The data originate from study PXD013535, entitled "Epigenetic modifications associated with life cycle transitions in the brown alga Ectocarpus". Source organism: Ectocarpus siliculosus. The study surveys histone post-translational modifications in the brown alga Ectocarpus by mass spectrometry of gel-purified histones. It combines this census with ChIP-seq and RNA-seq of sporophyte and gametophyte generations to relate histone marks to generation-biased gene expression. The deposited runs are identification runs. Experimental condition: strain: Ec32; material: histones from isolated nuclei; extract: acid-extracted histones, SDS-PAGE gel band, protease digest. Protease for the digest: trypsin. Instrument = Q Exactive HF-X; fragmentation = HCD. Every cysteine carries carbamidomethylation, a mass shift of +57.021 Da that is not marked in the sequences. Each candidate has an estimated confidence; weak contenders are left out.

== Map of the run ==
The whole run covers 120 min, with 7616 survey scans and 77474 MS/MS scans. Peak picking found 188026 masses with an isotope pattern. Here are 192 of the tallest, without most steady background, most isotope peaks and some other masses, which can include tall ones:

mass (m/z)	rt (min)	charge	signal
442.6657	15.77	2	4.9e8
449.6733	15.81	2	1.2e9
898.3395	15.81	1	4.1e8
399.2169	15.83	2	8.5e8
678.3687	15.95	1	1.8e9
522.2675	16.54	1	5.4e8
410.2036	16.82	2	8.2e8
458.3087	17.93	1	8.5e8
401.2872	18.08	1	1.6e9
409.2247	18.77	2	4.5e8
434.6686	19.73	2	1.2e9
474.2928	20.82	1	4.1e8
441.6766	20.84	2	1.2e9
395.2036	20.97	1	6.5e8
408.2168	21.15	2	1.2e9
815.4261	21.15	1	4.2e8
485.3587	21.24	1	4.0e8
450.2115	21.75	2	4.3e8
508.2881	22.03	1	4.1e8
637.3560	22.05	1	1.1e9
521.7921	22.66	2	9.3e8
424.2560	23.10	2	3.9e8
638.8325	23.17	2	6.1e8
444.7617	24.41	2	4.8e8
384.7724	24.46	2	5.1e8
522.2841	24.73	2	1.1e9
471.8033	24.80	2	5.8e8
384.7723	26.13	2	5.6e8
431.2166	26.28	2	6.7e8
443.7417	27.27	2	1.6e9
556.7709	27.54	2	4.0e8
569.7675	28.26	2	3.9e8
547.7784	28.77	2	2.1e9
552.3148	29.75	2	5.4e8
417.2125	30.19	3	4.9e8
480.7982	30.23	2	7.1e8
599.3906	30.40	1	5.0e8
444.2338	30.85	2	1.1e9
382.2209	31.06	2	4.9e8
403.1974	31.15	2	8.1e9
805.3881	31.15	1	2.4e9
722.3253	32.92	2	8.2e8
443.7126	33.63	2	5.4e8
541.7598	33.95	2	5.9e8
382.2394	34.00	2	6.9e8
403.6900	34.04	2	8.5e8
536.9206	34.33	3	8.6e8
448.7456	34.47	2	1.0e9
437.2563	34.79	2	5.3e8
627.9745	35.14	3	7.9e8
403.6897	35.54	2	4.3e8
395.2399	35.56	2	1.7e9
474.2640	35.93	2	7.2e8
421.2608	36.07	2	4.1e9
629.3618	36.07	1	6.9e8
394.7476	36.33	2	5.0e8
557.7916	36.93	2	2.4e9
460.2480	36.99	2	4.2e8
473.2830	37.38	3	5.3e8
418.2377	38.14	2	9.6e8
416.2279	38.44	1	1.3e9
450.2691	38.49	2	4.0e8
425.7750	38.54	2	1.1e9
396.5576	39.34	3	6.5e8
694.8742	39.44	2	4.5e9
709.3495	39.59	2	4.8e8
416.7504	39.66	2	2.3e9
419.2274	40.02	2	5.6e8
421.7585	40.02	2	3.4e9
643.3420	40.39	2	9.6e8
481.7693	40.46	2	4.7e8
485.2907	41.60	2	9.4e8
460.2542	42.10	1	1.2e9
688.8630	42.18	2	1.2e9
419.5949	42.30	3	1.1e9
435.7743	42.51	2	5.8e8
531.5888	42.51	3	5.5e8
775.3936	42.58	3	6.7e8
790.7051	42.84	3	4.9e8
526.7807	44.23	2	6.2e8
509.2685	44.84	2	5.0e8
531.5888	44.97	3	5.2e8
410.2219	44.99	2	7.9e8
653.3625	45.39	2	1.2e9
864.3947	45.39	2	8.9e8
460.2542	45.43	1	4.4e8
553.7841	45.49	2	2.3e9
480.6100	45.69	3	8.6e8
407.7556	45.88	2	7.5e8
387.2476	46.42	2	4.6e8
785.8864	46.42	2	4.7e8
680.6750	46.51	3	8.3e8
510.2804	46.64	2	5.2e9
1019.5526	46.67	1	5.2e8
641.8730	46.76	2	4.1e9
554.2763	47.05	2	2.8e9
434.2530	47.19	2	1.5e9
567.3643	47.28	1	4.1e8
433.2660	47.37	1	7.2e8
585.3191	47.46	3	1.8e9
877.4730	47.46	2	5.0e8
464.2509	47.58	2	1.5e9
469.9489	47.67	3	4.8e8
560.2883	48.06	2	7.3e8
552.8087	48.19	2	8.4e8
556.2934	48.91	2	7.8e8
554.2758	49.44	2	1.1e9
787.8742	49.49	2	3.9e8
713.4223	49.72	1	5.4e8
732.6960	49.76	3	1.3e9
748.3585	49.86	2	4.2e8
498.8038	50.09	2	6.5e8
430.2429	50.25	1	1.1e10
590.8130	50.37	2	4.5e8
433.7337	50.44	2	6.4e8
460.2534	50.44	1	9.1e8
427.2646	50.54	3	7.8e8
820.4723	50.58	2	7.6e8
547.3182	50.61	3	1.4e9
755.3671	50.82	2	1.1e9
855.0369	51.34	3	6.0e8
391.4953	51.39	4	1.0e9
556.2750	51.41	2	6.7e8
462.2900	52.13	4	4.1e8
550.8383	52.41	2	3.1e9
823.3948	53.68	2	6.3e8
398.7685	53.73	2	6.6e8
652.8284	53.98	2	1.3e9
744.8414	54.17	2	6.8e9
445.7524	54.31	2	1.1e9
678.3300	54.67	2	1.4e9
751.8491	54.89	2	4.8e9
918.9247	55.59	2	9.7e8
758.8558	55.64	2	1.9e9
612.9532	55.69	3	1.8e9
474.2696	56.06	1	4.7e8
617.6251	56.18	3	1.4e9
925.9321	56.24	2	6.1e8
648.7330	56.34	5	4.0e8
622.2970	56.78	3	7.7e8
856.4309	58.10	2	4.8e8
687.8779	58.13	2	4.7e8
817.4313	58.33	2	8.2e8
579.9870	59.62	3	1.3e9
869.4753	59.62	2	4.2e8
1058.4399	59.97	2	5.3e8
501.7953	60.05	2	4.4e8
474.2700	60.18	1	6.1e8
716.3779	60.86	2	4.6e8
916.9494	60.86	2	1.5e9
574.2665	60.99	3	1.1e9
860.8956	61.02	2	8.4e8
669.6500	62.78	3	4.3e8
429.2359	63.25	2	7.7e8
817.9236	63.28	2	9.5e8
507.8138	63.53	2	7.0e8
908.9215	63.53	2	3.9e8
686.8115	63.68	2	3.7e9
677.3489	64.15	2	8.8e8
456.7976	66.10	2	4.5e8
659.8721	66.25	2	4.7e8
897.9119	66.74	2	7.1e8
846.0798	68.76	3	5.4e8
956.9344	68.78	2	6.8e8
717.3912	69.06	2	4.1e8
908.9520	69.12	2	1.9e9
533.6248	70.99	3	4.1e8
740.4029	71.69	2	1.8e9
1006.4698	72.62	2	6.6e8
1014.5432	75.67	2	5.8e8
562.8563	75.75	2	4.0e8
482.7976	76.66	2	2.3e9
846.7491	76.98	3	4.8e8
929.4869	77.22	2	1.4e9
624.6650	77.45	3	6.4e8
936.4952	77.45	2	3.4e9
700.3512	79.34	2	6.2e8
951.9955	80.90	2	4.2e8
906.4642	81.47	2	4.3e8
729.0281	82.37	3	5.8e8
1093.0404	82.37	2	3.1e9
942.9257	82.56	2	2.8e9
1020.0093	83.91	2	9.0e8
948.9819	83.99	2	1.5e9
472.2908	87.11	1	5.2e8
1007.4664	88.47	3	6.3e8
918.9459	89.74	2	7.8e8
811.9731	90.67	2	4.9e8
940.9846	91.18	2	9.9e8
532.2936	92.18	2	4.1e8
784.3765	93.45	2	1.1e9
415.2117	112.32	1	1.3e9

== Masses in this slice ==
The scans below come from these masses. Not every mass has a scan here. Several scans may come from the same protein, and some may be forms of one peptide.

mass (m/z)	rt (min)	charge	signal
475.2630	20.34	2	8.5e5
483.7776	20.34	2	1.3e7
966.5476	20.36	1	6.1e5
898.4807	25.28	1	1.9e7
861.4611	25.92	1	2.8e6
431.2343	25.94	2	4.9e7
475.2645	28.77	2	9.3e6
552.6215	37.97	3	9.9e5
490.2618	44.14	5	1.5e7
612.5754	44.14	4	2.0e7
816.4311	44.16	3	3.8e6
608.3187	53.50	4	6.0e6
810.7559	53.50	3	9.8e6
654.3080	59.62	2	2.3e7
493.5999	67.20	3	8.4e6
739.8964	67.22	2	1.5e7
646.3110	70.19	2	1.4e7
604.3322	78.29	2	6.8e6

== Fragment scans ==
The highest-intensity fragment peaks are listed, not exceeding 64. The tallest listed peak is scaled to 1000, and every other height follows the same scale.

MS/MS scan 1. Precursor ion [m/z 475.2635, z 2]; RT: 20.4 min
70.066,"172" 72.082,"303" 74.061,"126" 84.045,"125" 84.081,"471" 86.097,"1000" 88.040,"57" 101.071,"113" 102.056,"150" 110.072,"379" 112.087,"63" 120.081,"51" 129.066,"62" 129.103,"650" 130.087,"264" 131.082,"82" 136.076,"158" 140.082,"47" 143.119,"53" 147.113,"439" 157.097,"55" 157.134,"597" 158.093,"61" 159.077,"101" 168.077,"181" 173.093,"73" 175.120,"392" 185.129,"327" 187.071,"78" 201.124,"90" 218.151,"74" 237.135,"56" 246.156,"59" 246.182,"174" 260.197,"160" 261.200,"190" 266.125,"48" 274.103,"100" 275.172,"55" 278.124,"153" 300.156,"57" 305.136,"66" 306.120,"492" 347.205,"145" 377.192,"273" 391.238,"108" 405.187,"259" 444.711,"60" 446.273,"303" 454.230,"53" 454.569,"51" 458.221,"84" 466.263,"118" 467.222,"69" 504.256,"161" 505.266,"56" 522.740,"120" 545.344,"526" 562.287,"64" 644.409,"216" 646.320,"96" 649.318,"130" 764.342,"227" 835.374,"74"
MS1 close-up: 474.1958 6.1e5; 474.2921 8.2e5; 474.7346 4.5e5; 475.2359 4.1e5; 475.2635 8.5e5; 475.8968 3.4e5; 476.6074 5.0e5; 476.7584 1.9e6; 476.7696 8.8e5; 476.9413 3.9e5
Assignment: (pyro)-QGHVVVATR, probability 99%
Interpreted peaks:
* 72.082 = V immonium
* 74.061 = T immonium
* 84.045 = a1
* 101.071 = Q immonium
* 110.072 = H immonium
* 112.087 = R-17 immonium
* 158.093 = y1-17
* 175.120 = y1
* 278.124 = a3
* 306.120 = b3
* 347.205 = y3
* 377.192 = a4
* 391.238 = y7^2
* 405.187 = b4
* 446.273 = y4
* 466.263 = parent-18^2
* 504.256 = b5
* 545.344 = y5
* 644.409 = y6

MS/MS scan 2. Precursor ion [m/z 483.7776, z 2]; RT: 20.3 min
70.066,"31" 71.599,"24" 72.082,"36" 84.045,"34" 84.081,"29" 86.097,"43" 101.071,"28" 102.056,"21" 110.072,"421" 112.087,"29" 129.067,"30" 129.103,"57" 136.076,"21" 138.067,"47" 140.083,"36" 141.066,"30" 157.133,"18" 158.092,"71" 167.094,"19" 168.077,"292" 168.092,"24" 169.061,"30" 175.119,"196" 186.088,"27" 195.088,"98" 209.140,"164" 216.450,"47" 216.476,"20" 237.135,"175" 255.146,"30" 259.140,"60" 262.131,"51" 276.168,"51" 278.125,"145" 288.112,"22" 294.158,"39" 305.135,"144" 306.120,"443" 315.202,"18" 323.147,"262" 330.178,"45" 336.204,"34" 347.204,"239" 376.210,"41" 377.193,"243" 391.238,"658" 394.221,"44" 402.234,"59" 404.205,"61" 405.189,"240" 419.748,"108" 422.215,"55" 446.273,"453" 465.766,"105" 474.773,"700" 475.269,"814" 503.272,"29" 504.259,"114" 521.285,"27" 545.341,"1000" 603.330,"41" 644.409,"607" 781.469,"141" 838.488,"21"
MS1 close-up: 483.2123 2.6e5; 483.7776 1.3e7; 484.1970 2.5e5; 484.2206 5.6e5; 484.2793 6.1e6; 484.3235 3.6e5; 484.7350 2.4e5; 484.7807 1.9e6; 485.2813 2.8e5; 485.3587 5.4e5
Relative to scan 1, this peptide measures about 17.03 Da heavier. Shared peaks include that scan's y1, y3, y4, y5, y6 and y7^2. Moved by the same mass: scan 1's b3 to 323.147, b4 to 422.215, b5 to 521.285.
Assignment: QGHVVVATR, probability 99%
Interpreted peaks:
* 72.082 = V immonium
* 84.045 = Q-17 immonium
* 101.071 = a1
* 110.072 = H immonium
* 112.087 = R-17 immonium
* 158.092 = a2
* 167.094 = GH-28 internal
* 168.077 = b2-18
* 169.061 = b2-17
* 175.119 = y1
* 186.088 = b2
* 195.088 = GH internal
* 209.140 = HV-28 internal
* 237.135 = HV internal
* 259.140 = y2-17
* 276.168 = y2
* 294.158 = GHV internal
* 305.135 = b3-18
* 306.120 = b3-17
* 323.147 = b3
* 330.178 = y3-17
* 336.204 = HVV internal
* 347.204 = y3
* 391.238 = y7^2
* 394.221 = a4
* 404.205 = b4-18
* 405.189 = b4-17
* 419.748 = y8^2
* 422.215 = b4
* 446.273 = y4
* 474.773 = parent-18^2
* 475.269 = parent-17^2
* 503.272 = b5-18
* 504.259 = b5-17
* 521.285 = b5
* 545.341 = y5
* 603.330 = b6-17
* 644.409 = y6
* 781.469 = y7
* 838.488 = y8

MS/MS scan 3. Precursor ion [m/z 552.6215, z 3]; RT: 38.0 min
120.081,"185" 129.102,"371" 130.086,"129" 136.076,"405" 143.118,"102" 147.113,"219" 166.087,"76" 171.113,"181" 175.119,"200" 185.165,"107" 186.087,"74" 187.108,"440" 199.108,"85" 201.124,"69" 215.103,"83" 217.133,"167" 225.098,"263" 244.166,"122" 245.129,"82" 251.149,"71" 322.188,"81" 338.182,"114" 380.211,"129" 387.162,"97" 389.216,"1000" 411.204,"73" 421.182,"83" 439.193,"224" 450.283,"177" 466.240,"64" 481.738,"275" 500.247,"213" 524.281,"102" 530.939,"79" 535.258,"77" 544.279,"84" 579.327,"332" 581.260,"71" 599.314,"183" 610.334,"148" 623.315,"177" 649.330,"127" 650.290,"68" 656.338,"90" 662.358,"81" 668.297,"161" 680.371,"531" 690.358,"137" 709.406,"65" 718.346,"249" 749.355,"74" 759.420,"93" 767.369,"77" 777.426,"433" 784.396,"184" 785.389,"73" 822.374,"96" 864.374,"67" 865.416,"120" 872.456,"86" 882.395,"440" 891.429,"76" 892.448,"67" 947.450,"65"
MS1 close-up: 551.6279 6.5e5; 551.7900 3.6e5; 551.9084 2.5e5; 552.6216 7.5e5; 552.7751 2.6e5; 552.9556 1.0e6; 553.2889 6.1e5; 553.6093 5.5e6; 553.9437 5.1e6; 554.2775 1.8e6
Assignment: RDDLVGQYVGHTAPK, probability 99%
Interpreted peaks:
* 129.102 = y1-18
* 130.086 = y1-17
* 136.076 = Y immonium
* 147.113 = y1
* 244.166 = y2
* 387.162 = b3
* 500.247 = b4
* 599.314 = b5
* 610.334 = y6
* 656.338 = b6
* 709.406 = y7
* 767.369 = b7-17
* 784.396 = b7
* 872.456 = y8
* 947.450 = b8

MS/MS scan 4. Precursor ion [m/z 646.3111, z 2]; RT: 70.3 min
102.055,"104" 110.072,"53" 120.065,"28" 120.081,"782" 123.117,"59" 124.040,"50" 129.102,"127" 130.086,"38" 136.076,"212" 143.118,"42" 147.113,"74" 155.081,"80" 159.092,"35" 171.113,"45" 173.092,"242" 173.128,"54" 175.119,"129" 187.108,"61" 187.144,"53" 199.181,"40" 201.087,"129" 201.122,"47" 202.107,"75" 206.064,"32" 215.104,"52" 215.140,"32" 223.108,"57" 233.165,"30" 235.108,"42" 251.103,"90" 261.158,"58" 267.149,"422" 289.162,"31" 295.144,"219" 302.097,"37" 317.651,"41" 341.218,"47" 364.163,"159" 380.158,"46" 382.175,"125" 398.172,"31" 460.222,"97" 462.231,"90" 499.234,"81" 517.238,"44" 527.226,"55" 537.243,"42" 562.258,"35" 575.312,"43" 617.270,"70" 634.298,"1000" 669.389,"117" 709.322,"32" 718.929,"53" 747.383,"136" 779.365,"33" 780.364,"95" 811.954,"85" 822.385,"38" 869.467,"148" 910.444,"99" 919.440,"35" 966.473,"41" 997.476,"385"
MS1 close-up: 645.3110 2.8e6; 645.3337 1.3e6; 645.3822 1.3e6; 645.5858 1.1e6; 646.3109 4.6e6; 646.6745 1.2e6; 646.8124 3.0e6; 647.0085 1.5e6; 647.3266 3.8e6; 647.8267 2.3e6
Assignment: FFSYIPGMSSR, probability 99%
Interpreted peaks:
* 120.081 = F immonium
* 136.076 = Y immonium
* 155.081 = PG internal
* 175.119 = y1
* 223.108 = SY-28 internal
* 235.108 = FS internal
* 251.103 = SY internal
* 267.149 = a2
* 295.144 = b2
* 317.651 = y6^2
* 364.163 = b3-18
* 380.158 = FSY-18 internal
* 382.175 = b3
* 398.172 = FSY internal
* 527.226 = b4-18
* 537.243 = y5
* 617.270 = y6-17
* 634.298 = y6
* 747.383 = y7
* 910.444 = y8
* 997.476 = y9

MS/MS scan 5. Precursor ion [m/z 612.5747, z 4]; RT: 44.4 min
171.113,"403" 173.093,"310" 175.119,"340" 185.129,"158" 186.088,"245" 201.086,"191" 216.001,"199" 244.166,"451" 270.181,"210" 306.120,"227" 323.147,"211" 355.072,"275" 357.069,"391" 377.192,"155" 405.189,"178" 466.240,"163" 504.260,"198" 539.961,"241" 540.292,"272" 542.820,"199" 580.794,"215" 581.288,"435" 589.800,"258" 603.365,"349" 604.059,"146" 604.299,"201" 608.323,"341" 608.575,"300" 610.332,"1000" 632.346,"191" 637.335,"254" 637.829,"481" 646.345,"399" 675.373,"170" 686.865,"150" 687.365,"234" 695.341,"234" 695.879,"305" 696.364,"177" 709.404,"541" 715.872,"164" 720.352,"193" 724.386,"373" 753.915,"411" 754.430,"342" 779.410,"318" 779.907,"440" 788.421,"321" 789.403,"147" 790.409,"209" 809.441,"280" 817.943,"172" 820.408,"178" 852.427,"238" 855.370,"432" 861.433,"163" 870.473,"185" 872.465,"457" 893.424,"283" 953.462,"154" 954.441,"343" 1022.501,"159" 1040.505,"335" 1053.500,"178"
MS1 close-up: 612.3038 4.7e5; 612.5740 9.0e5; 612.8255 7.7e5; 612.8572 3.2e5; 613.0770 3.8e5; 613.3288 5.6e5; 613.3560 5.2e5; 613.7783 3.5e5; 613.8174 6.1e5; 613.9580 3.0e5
Compared with scan 3, the neutral mass is about 791.43 Da heavier. Recurring here: that scan's y2, y6, y7 and y8.
Assignment: QGHVVVATRDDLVGQYVGHTAPK, probability 90%
Interpreted peaks:
* 171.113 = VA internal
* 173.093 = AT internal
* 186.088 = b2
* 244.166 = y2
* 270.181 = VVA internal
* 306.120 = b3-17
* 323.147 = b3
* 405.189 = b4-17
* 504.260 = b5-17
* 580.794 = b11-18^2
* 581.288 = b11-17^2
* 589.800 = b11^2
* 608.323 = parent-17^4
* 608.575 = parent-17^4 13C
* 610.332 = y6
* 637.335 = b12-18^2
* 637.829 = b12-17^2
* 646.345 = b12^2
* 686.865 = b13-18^2
* 687.365 = b13-17^2
* 695.879 = b13^2
* 709.404 = y7
* 715.872 = b14-17^2
* 724.386 = b14^2
* 779.410 = b15-18^2
* 779.907 = b15-17^2
* 788.421 = b15^2
* 861.433 = b16-17^2
* 872.465 = y8

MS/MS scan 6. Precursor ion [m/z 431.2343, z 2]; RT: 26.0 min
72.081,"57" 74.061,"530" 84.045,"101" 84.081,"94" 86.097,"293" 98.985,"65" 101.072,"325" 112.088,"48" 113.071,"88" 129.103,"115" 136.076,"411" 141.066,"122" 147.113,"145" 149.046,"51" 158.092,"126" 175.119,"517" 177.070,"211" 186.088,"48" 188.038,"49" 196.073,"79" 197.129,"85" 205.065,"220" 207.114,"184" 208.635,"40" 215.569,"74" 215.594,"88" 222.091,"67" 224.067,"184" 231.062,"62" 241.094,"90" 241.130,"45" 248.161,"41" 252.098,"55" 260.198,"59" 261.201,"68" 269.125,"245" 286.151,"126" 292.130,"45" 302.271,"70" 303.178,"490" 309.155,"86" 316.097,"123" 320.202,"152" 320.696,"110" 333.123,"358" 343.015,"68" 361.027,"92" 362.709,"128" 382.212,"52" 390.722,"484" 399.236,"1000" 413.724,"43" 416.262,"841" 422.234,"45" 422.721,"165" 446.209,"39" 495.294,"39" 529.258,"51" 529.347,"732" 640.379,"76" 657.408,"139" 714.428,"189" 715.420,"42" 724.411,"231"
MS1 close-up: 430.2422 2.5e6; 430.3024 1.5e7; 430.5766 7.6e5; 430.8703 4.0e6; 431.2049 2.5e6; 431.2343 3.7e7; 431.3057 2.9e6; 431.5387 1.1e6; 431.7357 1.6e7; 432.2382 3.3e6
Assignment: M(ox)GQILQR, probability 99%
Interpreted peaks:
* 84.045 = Q-17 immonium
* 86.097 = L/I immonium
* 101.072 = Q immonium
* 112.088 = R-17 immonium
* 141.066 = b2-64
* 158.092 = y1-17
* 175.119 = y1
* 177.070 = a2
* 186.088 = GQ internal
* 205.065 = b2
* 269.125 = b3-64
* 286.151 = y2-17
* 303.178 = y2
* 316.097 = b3-17
* 320.696 = y5-17^2
* 333.123 = b3
* 382.212 = b4-64
* 399.236 = y3-17
* 416.262 = y3
* 422.234 = parent-18^2
* 422.721 = parent-17^2
* 446.209 = b4
* 495.294 = b5-64
* 529.347 = y4
* 640.379 = y5-17
* 657.408 = y5
* 714.428 = y6

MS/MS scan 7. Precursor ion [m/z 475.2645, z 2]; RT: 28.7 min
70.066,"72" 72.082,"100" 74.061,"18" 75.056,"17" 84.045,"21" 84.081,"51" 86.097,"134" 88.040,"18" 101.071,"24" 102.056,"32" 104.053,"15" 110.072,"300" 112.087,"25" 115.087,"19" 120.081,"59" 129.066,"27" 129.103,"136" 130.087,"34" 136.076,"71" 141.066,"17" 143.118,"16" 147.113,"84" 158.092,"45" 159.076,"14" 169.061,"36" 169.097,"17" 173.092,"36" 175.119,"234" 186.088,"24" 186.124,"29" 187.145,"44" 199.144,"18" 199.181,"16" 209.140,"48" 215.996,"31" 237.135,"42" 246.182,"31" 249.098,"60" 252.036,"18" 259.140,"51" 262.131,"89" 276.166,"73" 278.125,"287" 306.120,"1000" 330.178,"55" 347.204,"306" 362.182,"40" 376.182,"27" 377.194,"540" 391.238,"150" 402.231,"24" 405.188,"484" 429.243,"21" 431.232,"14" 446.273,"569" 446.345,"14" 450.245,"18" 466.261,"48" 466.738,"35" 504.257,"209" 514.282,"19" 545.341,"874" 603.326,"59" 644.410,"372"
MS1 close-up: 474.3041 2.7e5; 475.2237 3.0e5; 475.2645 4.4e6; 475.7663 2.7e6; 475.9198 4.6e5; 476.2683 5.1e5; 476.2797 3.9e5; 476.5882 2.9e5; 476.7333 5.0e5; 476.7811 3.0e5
Same precursor as scan 1, but 8 min later. Shared peaks include scan 1's b4, b5, y1, y3, y4, y5, y6 and y7^2.
Assignment: (pyro)-QGHVVVATR, probability 99%
Interpreted peaks:
* 72.082 = V immonium
* 74.061 = T immonium
* 84.045 = a1
* 101.071 = Q immonium
* 110.072 = H immonium
* 112.087 = R-17 immonium
* 141.066 = a2
* 158.092 = y1-17
* 169.061 = b2
* 173.092 = AT internal
* 175.119 = y1
* 199.144 = VV internal
* 209.140 = HV-28 internal
* 237.135 = HV internal
* 259.140 = y2-17
* 276.166 = y2
* 278.125 = a3
* 306.120 = b3
* 330.178 = y3-17
* 347.204 = y3
* 377.194 = a4
* 391.238 = y7^2
* 405.188 = b4
* 429.243 = y4-17
* 446.273 = y4
* 466.261 = parent-18^2
* 504.257 = b5
* 545.341 = y5
* 603.326 = b6
* 644.410 = y6

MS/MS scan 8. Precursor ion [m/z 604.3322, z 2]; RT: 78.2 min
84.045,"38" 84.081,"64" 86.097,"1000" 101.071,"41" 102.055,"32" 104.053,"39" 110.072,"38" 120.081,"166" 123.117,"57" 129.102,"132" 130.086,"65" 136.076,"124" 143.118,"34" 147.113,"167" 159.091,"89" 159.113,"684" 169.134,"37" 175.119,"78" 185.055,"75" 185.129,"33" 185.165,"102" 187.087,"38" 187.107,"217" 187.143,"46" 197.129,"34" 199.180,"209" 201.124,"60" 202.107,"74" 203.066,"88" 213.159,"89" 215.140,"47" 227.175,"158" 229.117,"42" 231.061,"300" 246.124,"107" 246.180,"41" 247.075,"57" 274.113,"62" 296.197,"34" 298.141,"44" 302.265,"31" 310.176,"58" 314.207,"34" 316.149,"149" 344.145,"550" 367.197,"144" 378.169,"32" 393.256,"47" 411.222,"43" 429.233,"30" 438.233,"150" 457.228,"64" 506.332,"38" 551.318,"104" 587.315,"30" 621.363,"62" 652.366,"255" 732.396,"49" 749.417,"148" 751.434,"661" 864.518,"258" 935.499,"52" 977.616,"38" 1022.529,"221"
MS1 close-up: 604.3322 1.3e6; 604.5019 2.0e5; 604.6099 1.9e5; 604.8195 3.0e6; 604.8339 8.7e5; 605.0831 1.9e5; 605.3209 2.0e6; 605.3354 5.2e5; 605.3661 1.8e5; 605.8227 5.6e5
Assignment: DDLIVTLAGYK, probability 99%
Interpreted peaks:
* 84.081 = K-17 immonium
* 86.097 = L/I immonium
* 129.102 = y1-18
* 130.086 = y1-17
* 136.076 = Y immonium
* 147.113 = y1
* 185.129 = LA internal
* 185.165 = IV-28 internal
* 187.143 = TL-28 internal
* 197.129 = TL-18 internal
* 199.180 = LI-28 internal
* 201.124 = VT internal
* 203.066 = a2
* 213.159 = IV internal
* 215.140 = TL internal
* 227.175 = LI internal
* 229.117 = DL internal
* 231.061 = b2
* 296.197 = IVT-18 internal
* 310.176 = y2
* 314.207 = IVT internal
* 316.149 = a3
* 344.145 = b3
* 367.197 = y3
* 429.233 = a4
* 438.233 = y4
* 457.228 = b4
* 551.318 = y5
* 652.366 = y6
* 751.434 = y7
* 864.518 = y8
Looks chimeric with: SVSWQDLFVK, 2+, precursor 604.82. Ions: b2 187.107, y2 246.180, y4 506.332, y5 621.363, y6 749.417, y7 935.499, y8 1022.529

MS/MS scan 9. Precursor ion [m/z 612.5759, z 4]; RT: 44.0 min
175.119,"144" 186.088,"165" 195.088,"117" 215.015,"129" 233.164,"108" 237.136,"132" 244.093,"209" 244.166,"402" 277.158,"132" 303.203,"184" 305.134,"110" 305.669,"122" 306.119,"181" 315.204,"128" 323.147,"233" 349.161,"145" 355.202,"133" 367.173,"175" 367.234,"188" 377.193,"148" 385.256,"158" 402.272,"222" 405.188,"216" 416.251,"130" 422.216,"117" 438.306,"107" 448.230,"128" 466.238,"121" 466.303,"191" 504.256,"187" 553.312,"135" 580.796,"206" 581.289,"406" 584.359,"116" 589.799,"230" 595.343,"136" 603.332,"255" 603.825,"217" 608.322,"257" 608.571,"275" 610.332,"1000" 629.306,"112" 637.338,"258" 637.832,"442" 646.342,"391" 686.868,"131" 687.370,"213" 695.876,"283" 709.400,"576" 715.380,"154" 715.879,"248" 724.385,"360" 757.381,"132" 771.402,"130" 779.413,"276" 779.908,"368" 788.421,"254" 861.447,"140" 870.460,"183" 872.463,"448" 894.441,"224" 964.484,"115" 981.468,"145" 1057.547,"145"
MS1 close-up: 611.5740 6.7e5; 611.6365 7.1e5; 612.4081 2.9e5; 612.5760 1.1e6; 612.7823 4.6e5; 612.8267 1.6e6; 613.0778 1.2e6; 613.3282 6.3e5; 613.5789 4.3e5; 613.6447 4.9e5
The same precursor as scan 5 and at about the same time. Shared peaks include scan 5's b12^2, b13^2, b14^2, b15^2, y2, y6, y7 and y8.
Assignment: QGHVVVATRDDLVGQYVGHTAPK, probability 99%
Interpreted peaks:
* 186.088 = b2
* 195.088 = GH internal
* 237.136 = y7^3
* 244.166 = y2
* 277.158 = y5^2
* 305.134 = b3-18
* 305.669 = y6^2
* 306.119 = b3-17
* 315.204 = y3
* 323.147 = b3
* 355.202 = y7^2
* 367.173 = GHTA internal
* 405.188 = b4-17
* 416.251 = y4
* 422.216 = b4
* 504.256 = b5-17
* 553.312 = y5
* 580.796 = b11-18^2
* 581.289 = b11-17^2
* 589.799 = b11^2
* 603.332 = b6-17
* 608.322 = parent-17^4
* 608.571 = parent-17^4 13C
* 610.332 = y6
* 637.338 = b12-18^2
* 637.832 = b12-17^2
* 646.342 = b12^2
* 686.868 = b13-18^2
* 687.370 = b13-17^2
* 695.876 = b13^2
* 709.400 = y7
* 715.380 = b14-18^2
* 715.879 = b14-17^2
* 724.385 = b14^2
* 779.413 = b15-18^2
* 779.908 = b15-17^2
* 788.421 = b15^2
* 872.463 = y8
* 1057.547 = y10

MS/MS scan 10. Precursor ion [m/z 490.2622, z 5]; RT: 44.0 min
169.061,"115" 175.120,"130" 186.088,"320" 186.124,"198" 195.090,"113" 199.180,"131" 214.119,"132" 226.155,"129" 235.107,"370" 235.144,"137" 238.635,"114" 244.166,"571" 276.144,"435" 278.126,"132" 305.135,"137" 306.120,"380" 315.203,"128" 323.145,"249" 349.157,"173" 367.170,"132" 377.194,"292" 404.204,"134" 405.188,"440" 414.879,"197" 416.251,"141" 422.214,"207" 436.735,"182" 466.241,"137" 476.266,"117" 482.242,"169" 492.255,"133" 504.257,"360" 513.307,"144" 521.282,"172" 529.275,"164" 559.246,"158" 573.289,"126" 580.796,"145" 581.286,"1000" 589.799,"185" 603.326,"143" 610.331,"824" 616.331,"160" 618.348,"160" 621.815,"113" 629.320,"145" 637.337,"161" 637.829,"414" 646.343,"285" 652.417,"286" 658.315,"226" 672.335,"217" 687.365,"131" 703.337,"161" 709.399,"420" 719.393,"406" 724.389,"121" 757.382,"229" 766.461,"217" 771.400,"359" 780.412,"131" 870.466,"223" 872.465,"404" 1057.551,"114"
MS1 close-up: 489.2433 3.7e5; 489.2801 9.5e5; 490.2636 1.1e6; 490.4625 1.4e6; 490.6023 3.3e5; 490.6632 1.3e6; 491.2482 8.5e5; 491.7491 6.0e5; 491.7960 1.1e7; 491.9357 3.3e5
Same neutral mass as scan 9, in a different charge state and at about the same time. The peaks in common include that scan's b14^2, y2, y3, y4, y6, y7, y8 and y10.
Assignment: QGHVVVATRDDLVGQYVGHTAPK, probability 99%
Interpreted peaks:
* 169.061 = b2-17
* 186.088 = b2
* 195.090 = GH internal
* 226.155 = y2-18
* 244.166 = y2
* 305.135 = b3-18
* 306.120 = b3-17
* 315.203 = y3
* 323.145 = b3
* 367.170 = GHTA internal
* 404.204 = b4-18
* 405.188 = b4-17
* 416.251 = y4
* 422.214 = b4
* 436.735 = y8^2
* 492.255 = y9-17^2
* 504.257 = b5-17
* 521.282 = b5
* 529.275 = y10^2
* 580.796 = b11-18^2
* 581.286 = b11-17^2
* 589.799 = b11^2
* 603.326 = b6-17
* 610.331 = y6
* 637.337 = b12-18^2
* 637.829 = b12-17^2
* 646.343 = b12^2
* 687.365 = b13-17^2
* 709.399 = y7
* 724.389 = b14^2
* 872.465 = y8
* 1057.551 = y10

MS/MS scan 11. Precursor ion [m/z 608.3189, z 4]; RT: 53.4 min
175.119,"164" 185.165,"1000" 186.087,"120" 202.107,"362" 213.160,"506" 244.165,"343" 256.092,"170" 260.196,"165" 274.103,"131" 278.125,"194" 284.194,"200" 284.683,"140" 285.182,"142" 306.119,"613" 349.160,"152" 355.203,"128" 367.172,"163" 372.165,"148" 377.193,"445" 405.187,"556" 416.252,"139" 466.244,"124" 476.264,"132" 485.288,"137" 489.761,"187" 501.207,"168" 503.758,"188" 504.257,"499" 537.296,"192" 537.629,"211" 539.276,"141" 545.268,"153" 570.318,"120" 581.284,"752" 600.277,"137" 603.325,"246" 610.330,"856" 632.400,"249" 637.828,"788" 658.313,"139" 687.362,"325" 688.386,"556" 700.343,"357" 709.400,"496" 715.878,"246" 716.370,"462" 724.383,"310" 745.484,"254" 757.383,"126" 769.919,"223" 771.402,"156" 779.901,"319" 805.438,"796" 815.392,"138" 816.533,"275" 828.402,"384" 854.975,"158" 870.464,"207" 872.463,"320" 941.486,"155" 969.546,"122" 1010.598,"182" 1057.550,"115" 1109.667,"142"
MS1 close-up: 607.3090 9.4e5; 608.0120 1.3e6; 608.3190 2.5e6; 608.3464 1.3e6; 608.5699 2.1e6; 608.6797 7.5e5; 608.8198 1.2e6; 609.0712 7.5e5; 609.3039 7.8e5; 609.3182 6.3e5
Relative to scan 5, the neutral mass is about 17.02 Da lighter. The peaks in common include scan 5's y2, y6, y7 and y8. Moved by the same mass, divided by the ion's charge: that scan's b3 to 306.119, b11^2 to 581.284, b12^2 to 637.828, b13^2 to 687.362, b14^2 to 715.878.
Assignment: (pyro)-QGHVVVATRDDLVGQYVGHTAPK, probability 99%
Interpreted peaks:
* 244.165 = y2
* 278.125 = a3
* 306.119 = b3
* 355.203 = y7^2
* 367.172 = GHTA internal
* 377.193 = a4
* 405.187 = b4
* 416.252 = y4
* 476.264 = a5
* 504.257 = b5
* 581.284 = b11^2
* 603.325 = b6
* 610.330 = y6
* 637.828 = b12^2
* 687.362 = b13^2
* 709.400 = y7
* 715.878 = b14^2
* 779.901 = b15^2
* 872.463 = y8
* 1057.550 = y10
Looks chimeric with: LVAYHEVGHALTGTLLK, 3+, precursor 608.01. Ions: b2 213.160, y2 260.196, y6 632.400, y7 745.484, y10 1010.598, y11 1109.667

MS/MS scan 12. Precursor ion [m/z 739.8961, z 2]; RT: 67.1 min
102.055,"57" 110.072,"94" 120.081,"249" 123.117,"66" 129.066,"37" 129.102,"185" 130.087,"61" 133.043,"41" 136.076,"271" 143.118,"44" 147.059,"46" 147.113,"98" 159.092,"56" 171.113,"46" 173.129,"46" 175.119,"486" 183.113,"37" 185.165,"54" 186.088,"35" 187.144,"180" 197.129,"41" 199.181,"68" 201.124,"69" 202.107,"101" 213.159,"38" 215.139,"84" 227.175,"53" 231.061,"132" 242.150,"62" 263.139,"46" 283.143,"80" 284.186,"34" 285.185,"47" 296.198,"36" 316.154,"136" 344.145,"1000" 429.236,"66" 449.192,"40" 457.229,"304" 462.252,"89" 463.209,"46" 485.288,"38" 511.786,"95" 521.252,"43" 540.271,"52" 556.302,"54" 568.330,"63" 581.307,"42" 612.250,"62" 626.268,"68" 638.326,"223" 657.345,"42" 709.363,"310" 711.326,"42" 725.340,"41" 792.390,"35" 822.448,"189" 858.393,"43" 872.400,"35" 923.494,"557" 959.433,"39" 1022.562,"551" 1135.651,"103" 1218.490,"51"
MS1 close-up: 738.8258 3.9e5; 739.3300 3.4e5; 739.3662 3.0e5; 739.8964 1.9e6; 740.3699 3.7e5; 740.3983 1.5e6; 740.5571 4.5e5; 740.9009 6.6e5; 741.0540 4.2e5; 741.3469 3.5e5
Relative to scan 8, the neutral mass is about 271.13 Da heavier. Shared peaks include scan 8's b2, b3 and b4. Moved by the same mass: scan 8's y2 to 581.307 (y4 here), y3 to 638.326 (y5 here), y4 to 709.363 (y6 here), y5 to 822.448 (y7 here), y6 to 923.494 (y8 here).
Assignment: DDLIVTLAGYKDR, probability 99%
Interpreted peaks:
* 129.066 = AG internal
* 136.076 = Y immonium
* 173.129 = VT-28 internal
* 175.119 = y1
* 183.113 = VT-18 internal
* 185.165 = IV-28 internal
* 187.144 = TL-28 internal
* 197.129 = TL-18 internal
* 199.181 = LI-28 internal
* 201.124 = VT internal
* 213.159 = IV internal
* 215.139 = TL internal
* 227.175 = LI internal
* 231.061 = b2
* 242.150 = LAG internal
* 316.154 = a3
* 344.145 = b3
* 429.236 = a4
* 457.229 = b4
* 462.252 = y8^2
* 511.786 = y9^2
* 556.302 = b5
* 568.330 = y10^2
* 581.307 = y4
* 638.326 = y5
* 657.345 = b6
* 709.363 = y6
* 822.448 = y7
* 923.494 = y8
* 1022.562 = y9
* 1135.651 = y10

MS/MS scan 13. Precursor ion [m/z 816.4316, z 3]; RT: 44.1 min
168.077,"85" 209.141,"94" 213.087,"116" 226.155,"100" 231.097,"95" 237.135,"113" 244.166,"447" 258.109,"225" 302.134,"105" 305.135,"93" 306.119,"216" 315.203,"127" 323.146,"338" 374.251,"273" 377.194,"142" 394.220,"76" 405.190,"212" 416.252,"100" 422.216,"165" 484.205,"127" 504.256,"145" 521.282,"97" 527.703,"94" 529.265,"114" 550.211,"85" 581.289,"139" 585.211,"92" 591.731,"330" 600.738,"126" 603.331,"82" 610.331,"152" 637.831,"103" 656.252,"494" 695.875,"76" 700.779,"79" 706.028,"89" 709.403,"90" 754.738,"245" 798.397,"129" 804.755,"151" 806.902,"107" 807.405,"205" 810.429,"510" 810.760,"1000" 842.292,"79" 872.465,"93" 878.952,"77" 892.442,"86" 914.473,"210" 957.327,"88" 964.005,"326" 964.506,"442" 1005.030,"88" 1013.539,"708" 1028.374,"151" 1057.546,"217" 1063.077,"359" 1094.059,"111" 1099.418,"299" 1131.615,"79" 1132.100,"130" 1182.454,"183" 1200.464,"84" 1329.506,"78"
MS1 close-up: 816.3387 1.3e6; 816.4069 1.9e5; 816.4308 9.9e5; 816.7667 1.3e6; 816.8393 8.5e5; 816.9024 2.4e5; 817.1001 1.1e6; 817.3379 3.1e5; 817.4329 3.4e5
The same neutral mass as scan 9, in a different charge state and at about the same time. Shared peaks include scan 9's b13^2, y2, y3, y4, y6, y7, y8 and y10.
Assignment: QGHVVVATRDDLVGQYVGHTAPK, probability 99%
Interpreted peaks:
* 168.077 = b2-18
* 209.141 = HV-28 internal
* 226.155 = y2-18
* 237.135 = HV internal
* 244.166 = y2
* 305.135 = b3-18
* 306.119 = b3-17
* 315.203 = y3
* 323.146 = b3
* 394.220 = a4
* 405.190 = b4-17
* 416.252 = y4
* 422.216 = b4
* 504.256 = b5-17
* 521.282 = b5
* 581.289 = b11-17^2
* 603.331 = b6-17
* 610.331 = y6
* 637.831 = b12-17^2
* 695.875 = b13^2
* 709.403 = y7
* 754.738 = y21^3
* 810.429 = parent-18^3
* 810.760 = parent-17^3
* 872.465 = y8
* 878.952 = y16^2
* 914.473 = y17^2
* 964.005 = y18^2
* 964.506 = y18^2 13C
* 1005.030 = y19-17^2
* 1013.539 = y19^2
* 1057.546 = y10
* 1063.077 = y20^2
* 1094.059 = b21-17^2
* 1131.615 = y21^2

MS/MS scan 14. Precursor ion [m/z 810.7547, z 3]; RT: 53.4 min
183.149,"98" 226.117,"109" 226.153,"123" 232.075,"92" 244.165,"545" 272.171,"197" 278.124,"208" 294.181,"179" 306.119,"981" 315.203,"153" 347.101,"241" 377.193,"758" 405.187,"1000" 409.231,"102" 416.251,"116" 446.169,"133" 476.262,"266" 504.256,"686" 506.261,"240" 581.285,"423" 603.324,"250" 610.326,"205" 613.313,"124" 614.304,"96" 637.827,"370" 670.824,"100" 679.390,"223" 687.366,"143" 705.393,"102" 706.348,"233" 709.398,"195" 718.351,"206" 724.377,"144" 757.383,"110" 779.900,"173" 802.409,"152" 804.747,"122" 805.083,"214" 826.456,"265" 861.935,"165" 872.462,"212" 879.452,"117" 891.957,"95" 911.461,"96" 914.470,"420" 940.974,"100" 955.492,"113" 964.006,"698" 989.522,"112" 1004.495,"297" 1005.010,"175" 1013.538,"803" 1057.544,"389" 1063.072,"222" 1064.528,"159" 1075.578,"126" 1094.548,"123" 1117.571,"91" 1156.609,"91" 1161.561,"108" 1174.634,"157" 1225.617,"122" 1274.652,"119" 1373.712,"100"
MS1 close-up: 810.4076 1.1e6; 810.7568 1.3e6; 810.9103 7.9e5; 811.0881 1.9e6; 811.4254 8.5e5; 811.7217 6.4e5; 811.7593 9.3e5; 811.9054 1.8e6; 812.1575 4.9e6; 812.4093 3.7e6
The same neutral mass as scan 11, at another charge and at about the same time. Recurring here: that scan's b13^2, b15^2, y2, y4, y6, y7, y8 and y10.
Assignment: (pyro)-QGHVVVATRDDLVGQYVGHTAPK, probability 99%
Interpreted peaks:
* 226.153 = y2-18
* 244.165 = y2
* 278.124 = a3
* 306.119 = b3
* 315.203 = y3
* 377.193 = a4
* 405.187 = b4
* 416.251 = y4
* 476.262 = a5
* 504.256 = b5
* 581.285 = b11^2
* 603.324 = b6
* 610.326 = y6
* 637.827 = b12^2
* 687.366 = b13^2
* 709.398 = y7
* 779.900 = b15^2
* 804.747 = parent-18^3
* 805.083 = parent-17^3
* 872.462 = y8
* 914.470 = y17^2
* 955.492 = y18-17^2
* 964.006 = y18^2
* 1013.538 = y19^2
* 1057.544 = y10
* 1063.072 = y20^2
* 1156.609 = y11
* 1161.561 = b11
* 1274.652 = b12
* 1373.712 = b13

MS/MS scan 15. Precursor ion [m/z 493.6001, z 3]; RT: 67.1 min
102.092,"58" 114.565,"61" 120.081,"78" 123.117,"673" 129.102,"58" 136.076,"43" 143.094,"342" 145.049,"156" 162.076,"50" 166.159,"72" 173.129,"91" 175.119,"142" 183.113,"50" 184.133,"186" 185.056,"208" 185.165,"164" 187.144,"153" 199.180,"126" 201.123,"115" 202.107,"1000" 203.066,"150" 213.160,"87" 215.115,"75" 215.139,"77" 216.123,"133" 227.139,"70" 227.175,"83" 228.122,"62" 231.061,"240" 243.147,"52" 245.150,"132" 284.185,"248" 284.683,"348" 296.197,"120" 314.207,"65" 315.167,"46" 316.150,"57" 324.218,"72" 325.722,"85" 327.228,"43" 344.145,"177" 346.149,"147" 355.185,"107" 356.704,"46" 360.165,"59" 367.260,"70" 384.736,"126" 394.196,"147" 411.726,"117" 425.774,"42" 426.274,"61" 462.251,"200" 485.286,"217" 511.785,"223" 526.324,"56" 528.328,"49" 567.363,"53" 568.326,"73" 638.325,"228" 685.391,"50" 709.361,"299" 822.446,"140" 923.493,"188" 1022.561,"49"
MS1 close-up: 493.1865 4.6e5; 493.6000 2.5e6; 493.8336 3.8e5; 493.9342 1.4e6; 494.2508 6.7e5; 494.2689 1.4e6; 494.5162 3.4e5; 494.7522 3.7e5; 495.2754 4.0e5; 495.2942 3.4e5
The same neutral mass as scan 12, in a different charge state and at about the same time. Recurring here: scan 12's y5, y6, y7, y8, y8^2, y9, y9^2 and y10^2.
Assignment: DDLIVTLAGYKDR, probability 99%
Interpreted peaks:
* 136.076 = Y immonium
* 175.119 = y1
* 203.066 = a2
* 231.061 = b2
* 296.197 = IVT-18 internal
* 314.207 = IVT internal
* 316.150 = a3
* 344.145 = b3
* 355.185 = y6^2
* 411.726 = y7^2
* 462.251 = y8^2
* 511.785 = y9^2
* 568.326 = y10^2
* 638.325 = y5
* 709.361 = y6
* 822.446 = y7
* 923.493 = y8
* 1022.561 = y9

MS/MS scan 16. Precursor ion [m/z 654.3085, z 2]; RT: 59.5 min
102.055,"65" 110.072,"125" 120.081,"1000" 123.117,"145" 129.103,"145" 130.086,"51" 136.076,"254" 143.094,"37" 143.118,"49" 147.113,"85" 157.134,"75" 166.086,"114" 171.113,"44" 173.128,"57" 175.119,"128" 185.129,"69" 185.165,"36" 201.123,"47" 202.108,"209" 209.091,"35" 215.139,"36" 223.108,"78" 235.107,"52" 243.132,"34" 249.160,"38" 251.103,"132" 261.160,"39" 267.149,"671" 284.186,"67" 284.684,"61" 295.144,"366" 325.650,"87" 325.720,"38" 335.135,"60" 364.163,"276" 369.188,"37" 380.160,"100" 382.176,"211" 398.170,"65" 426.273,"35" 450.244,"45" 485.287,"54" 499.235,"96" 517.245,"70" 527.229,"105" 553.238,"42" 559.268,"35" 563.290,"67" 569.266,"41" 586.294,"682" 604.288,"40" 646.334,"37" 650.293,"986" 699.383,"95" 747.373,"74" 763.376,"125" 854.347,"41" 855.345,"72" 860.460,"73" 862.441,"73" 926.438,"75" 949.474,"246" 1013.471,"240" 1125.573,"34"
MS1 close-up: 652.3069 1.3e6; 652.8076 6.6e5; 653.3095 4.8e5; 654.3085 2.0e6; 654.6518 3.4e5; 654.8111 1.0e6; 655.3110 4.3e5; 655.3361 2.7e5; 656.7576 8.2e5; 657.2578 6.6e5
Compared with scan 4, the neutral mass is about 15.99 Da heavier. Shared peaks include scan 4's b2, b3 and y1. Moved by the same mass, divided by the ion's charge: that scan's y5 to 553.238, y6 to 650.293, y6^2 to 325.650, y7 to 763.376, y8 to 926.438.
Assignment: FFSYIPGM(ox)SSR, probability 99%
Interpreted peaks:
* 120.081 = F immonium
* 136.076 = Y immonium
* 175.119 = y1
* 223.108 = SY-28 internal
* 235.107 = FS internal
* 251.103 = SY internal
* 267.149 = a2
* 295.144 = b2
* 325.650 = y6^2
* 364.163 = b3-18
* 380.160 = FSY-18 internal
* 382.176 = b3
* 398.170 = FSY internal
* 527.229 = b4-18
* 553.238 = y5
* 586.294 = y6-64
* 650.293 = y6
* 699.383 = y7-64
* 763.376 = y7
* 862.441 = y8-64
* 926.438 = y8
* 949.474 = y9-64
* 1013.471 = y9

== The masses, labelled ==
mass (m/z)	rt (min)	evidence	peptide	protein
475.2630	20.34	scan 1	(pyro)-QGHVVVATR	cbbX
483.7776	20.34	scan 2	QGHVVVATR	cbbX
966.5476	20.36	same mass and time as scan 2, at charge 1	QGHVVVATR	cbbX
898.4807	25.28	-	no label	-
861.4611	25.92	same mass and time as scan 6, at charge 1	M(ox)GQILQR	cbbX
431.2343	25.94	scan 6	M(ox)GQILQR	cbbX
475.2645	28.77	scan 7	(pyro)-QGHVVVATR	cbbX
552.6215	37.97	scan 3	RDDLVGQYVGHTAPK	cbbX
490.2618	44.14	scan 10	QGHVVVATRDDLVGQYVGHTAPK	cbbX
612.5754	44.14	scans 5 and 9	QGHVVVATRDDLVGQYVGHTAPK	cbbX
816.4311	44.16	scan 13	QGHVVVATRDDLVGQYVGHTAPK	cbbX
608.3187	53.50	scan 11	(pyro)-QGHVVVATRDDLVGQYVGHTAPK	cbbX
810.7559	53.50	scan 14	(pyro)-QGHVVVATRDDLVGQYVGHTAPK	cbbX
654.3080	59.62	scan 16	FFSYIPGM(ox)SSR	cbbX
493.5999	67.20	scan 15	DDLIVTLAGYKDR	cbbX
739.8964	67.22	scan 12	DDLIVTLAGYKDR	cbbX
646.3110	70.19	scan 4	FFSYIPGMSSR	cbbX
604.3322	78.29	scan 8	DDLIVTLAGYK	cbbX

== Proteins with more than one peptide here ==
- Scans 1, 2, 3, 4, 5, 6, 7, 8, 9, 10, 11, 12, 13, 14, 15 and 16: 7 peptides of CbbX protein (cbbX, D8LPQ0). These scans cover residues 197-203, 209-231, 278-290 and 294-304 of its 424 residues.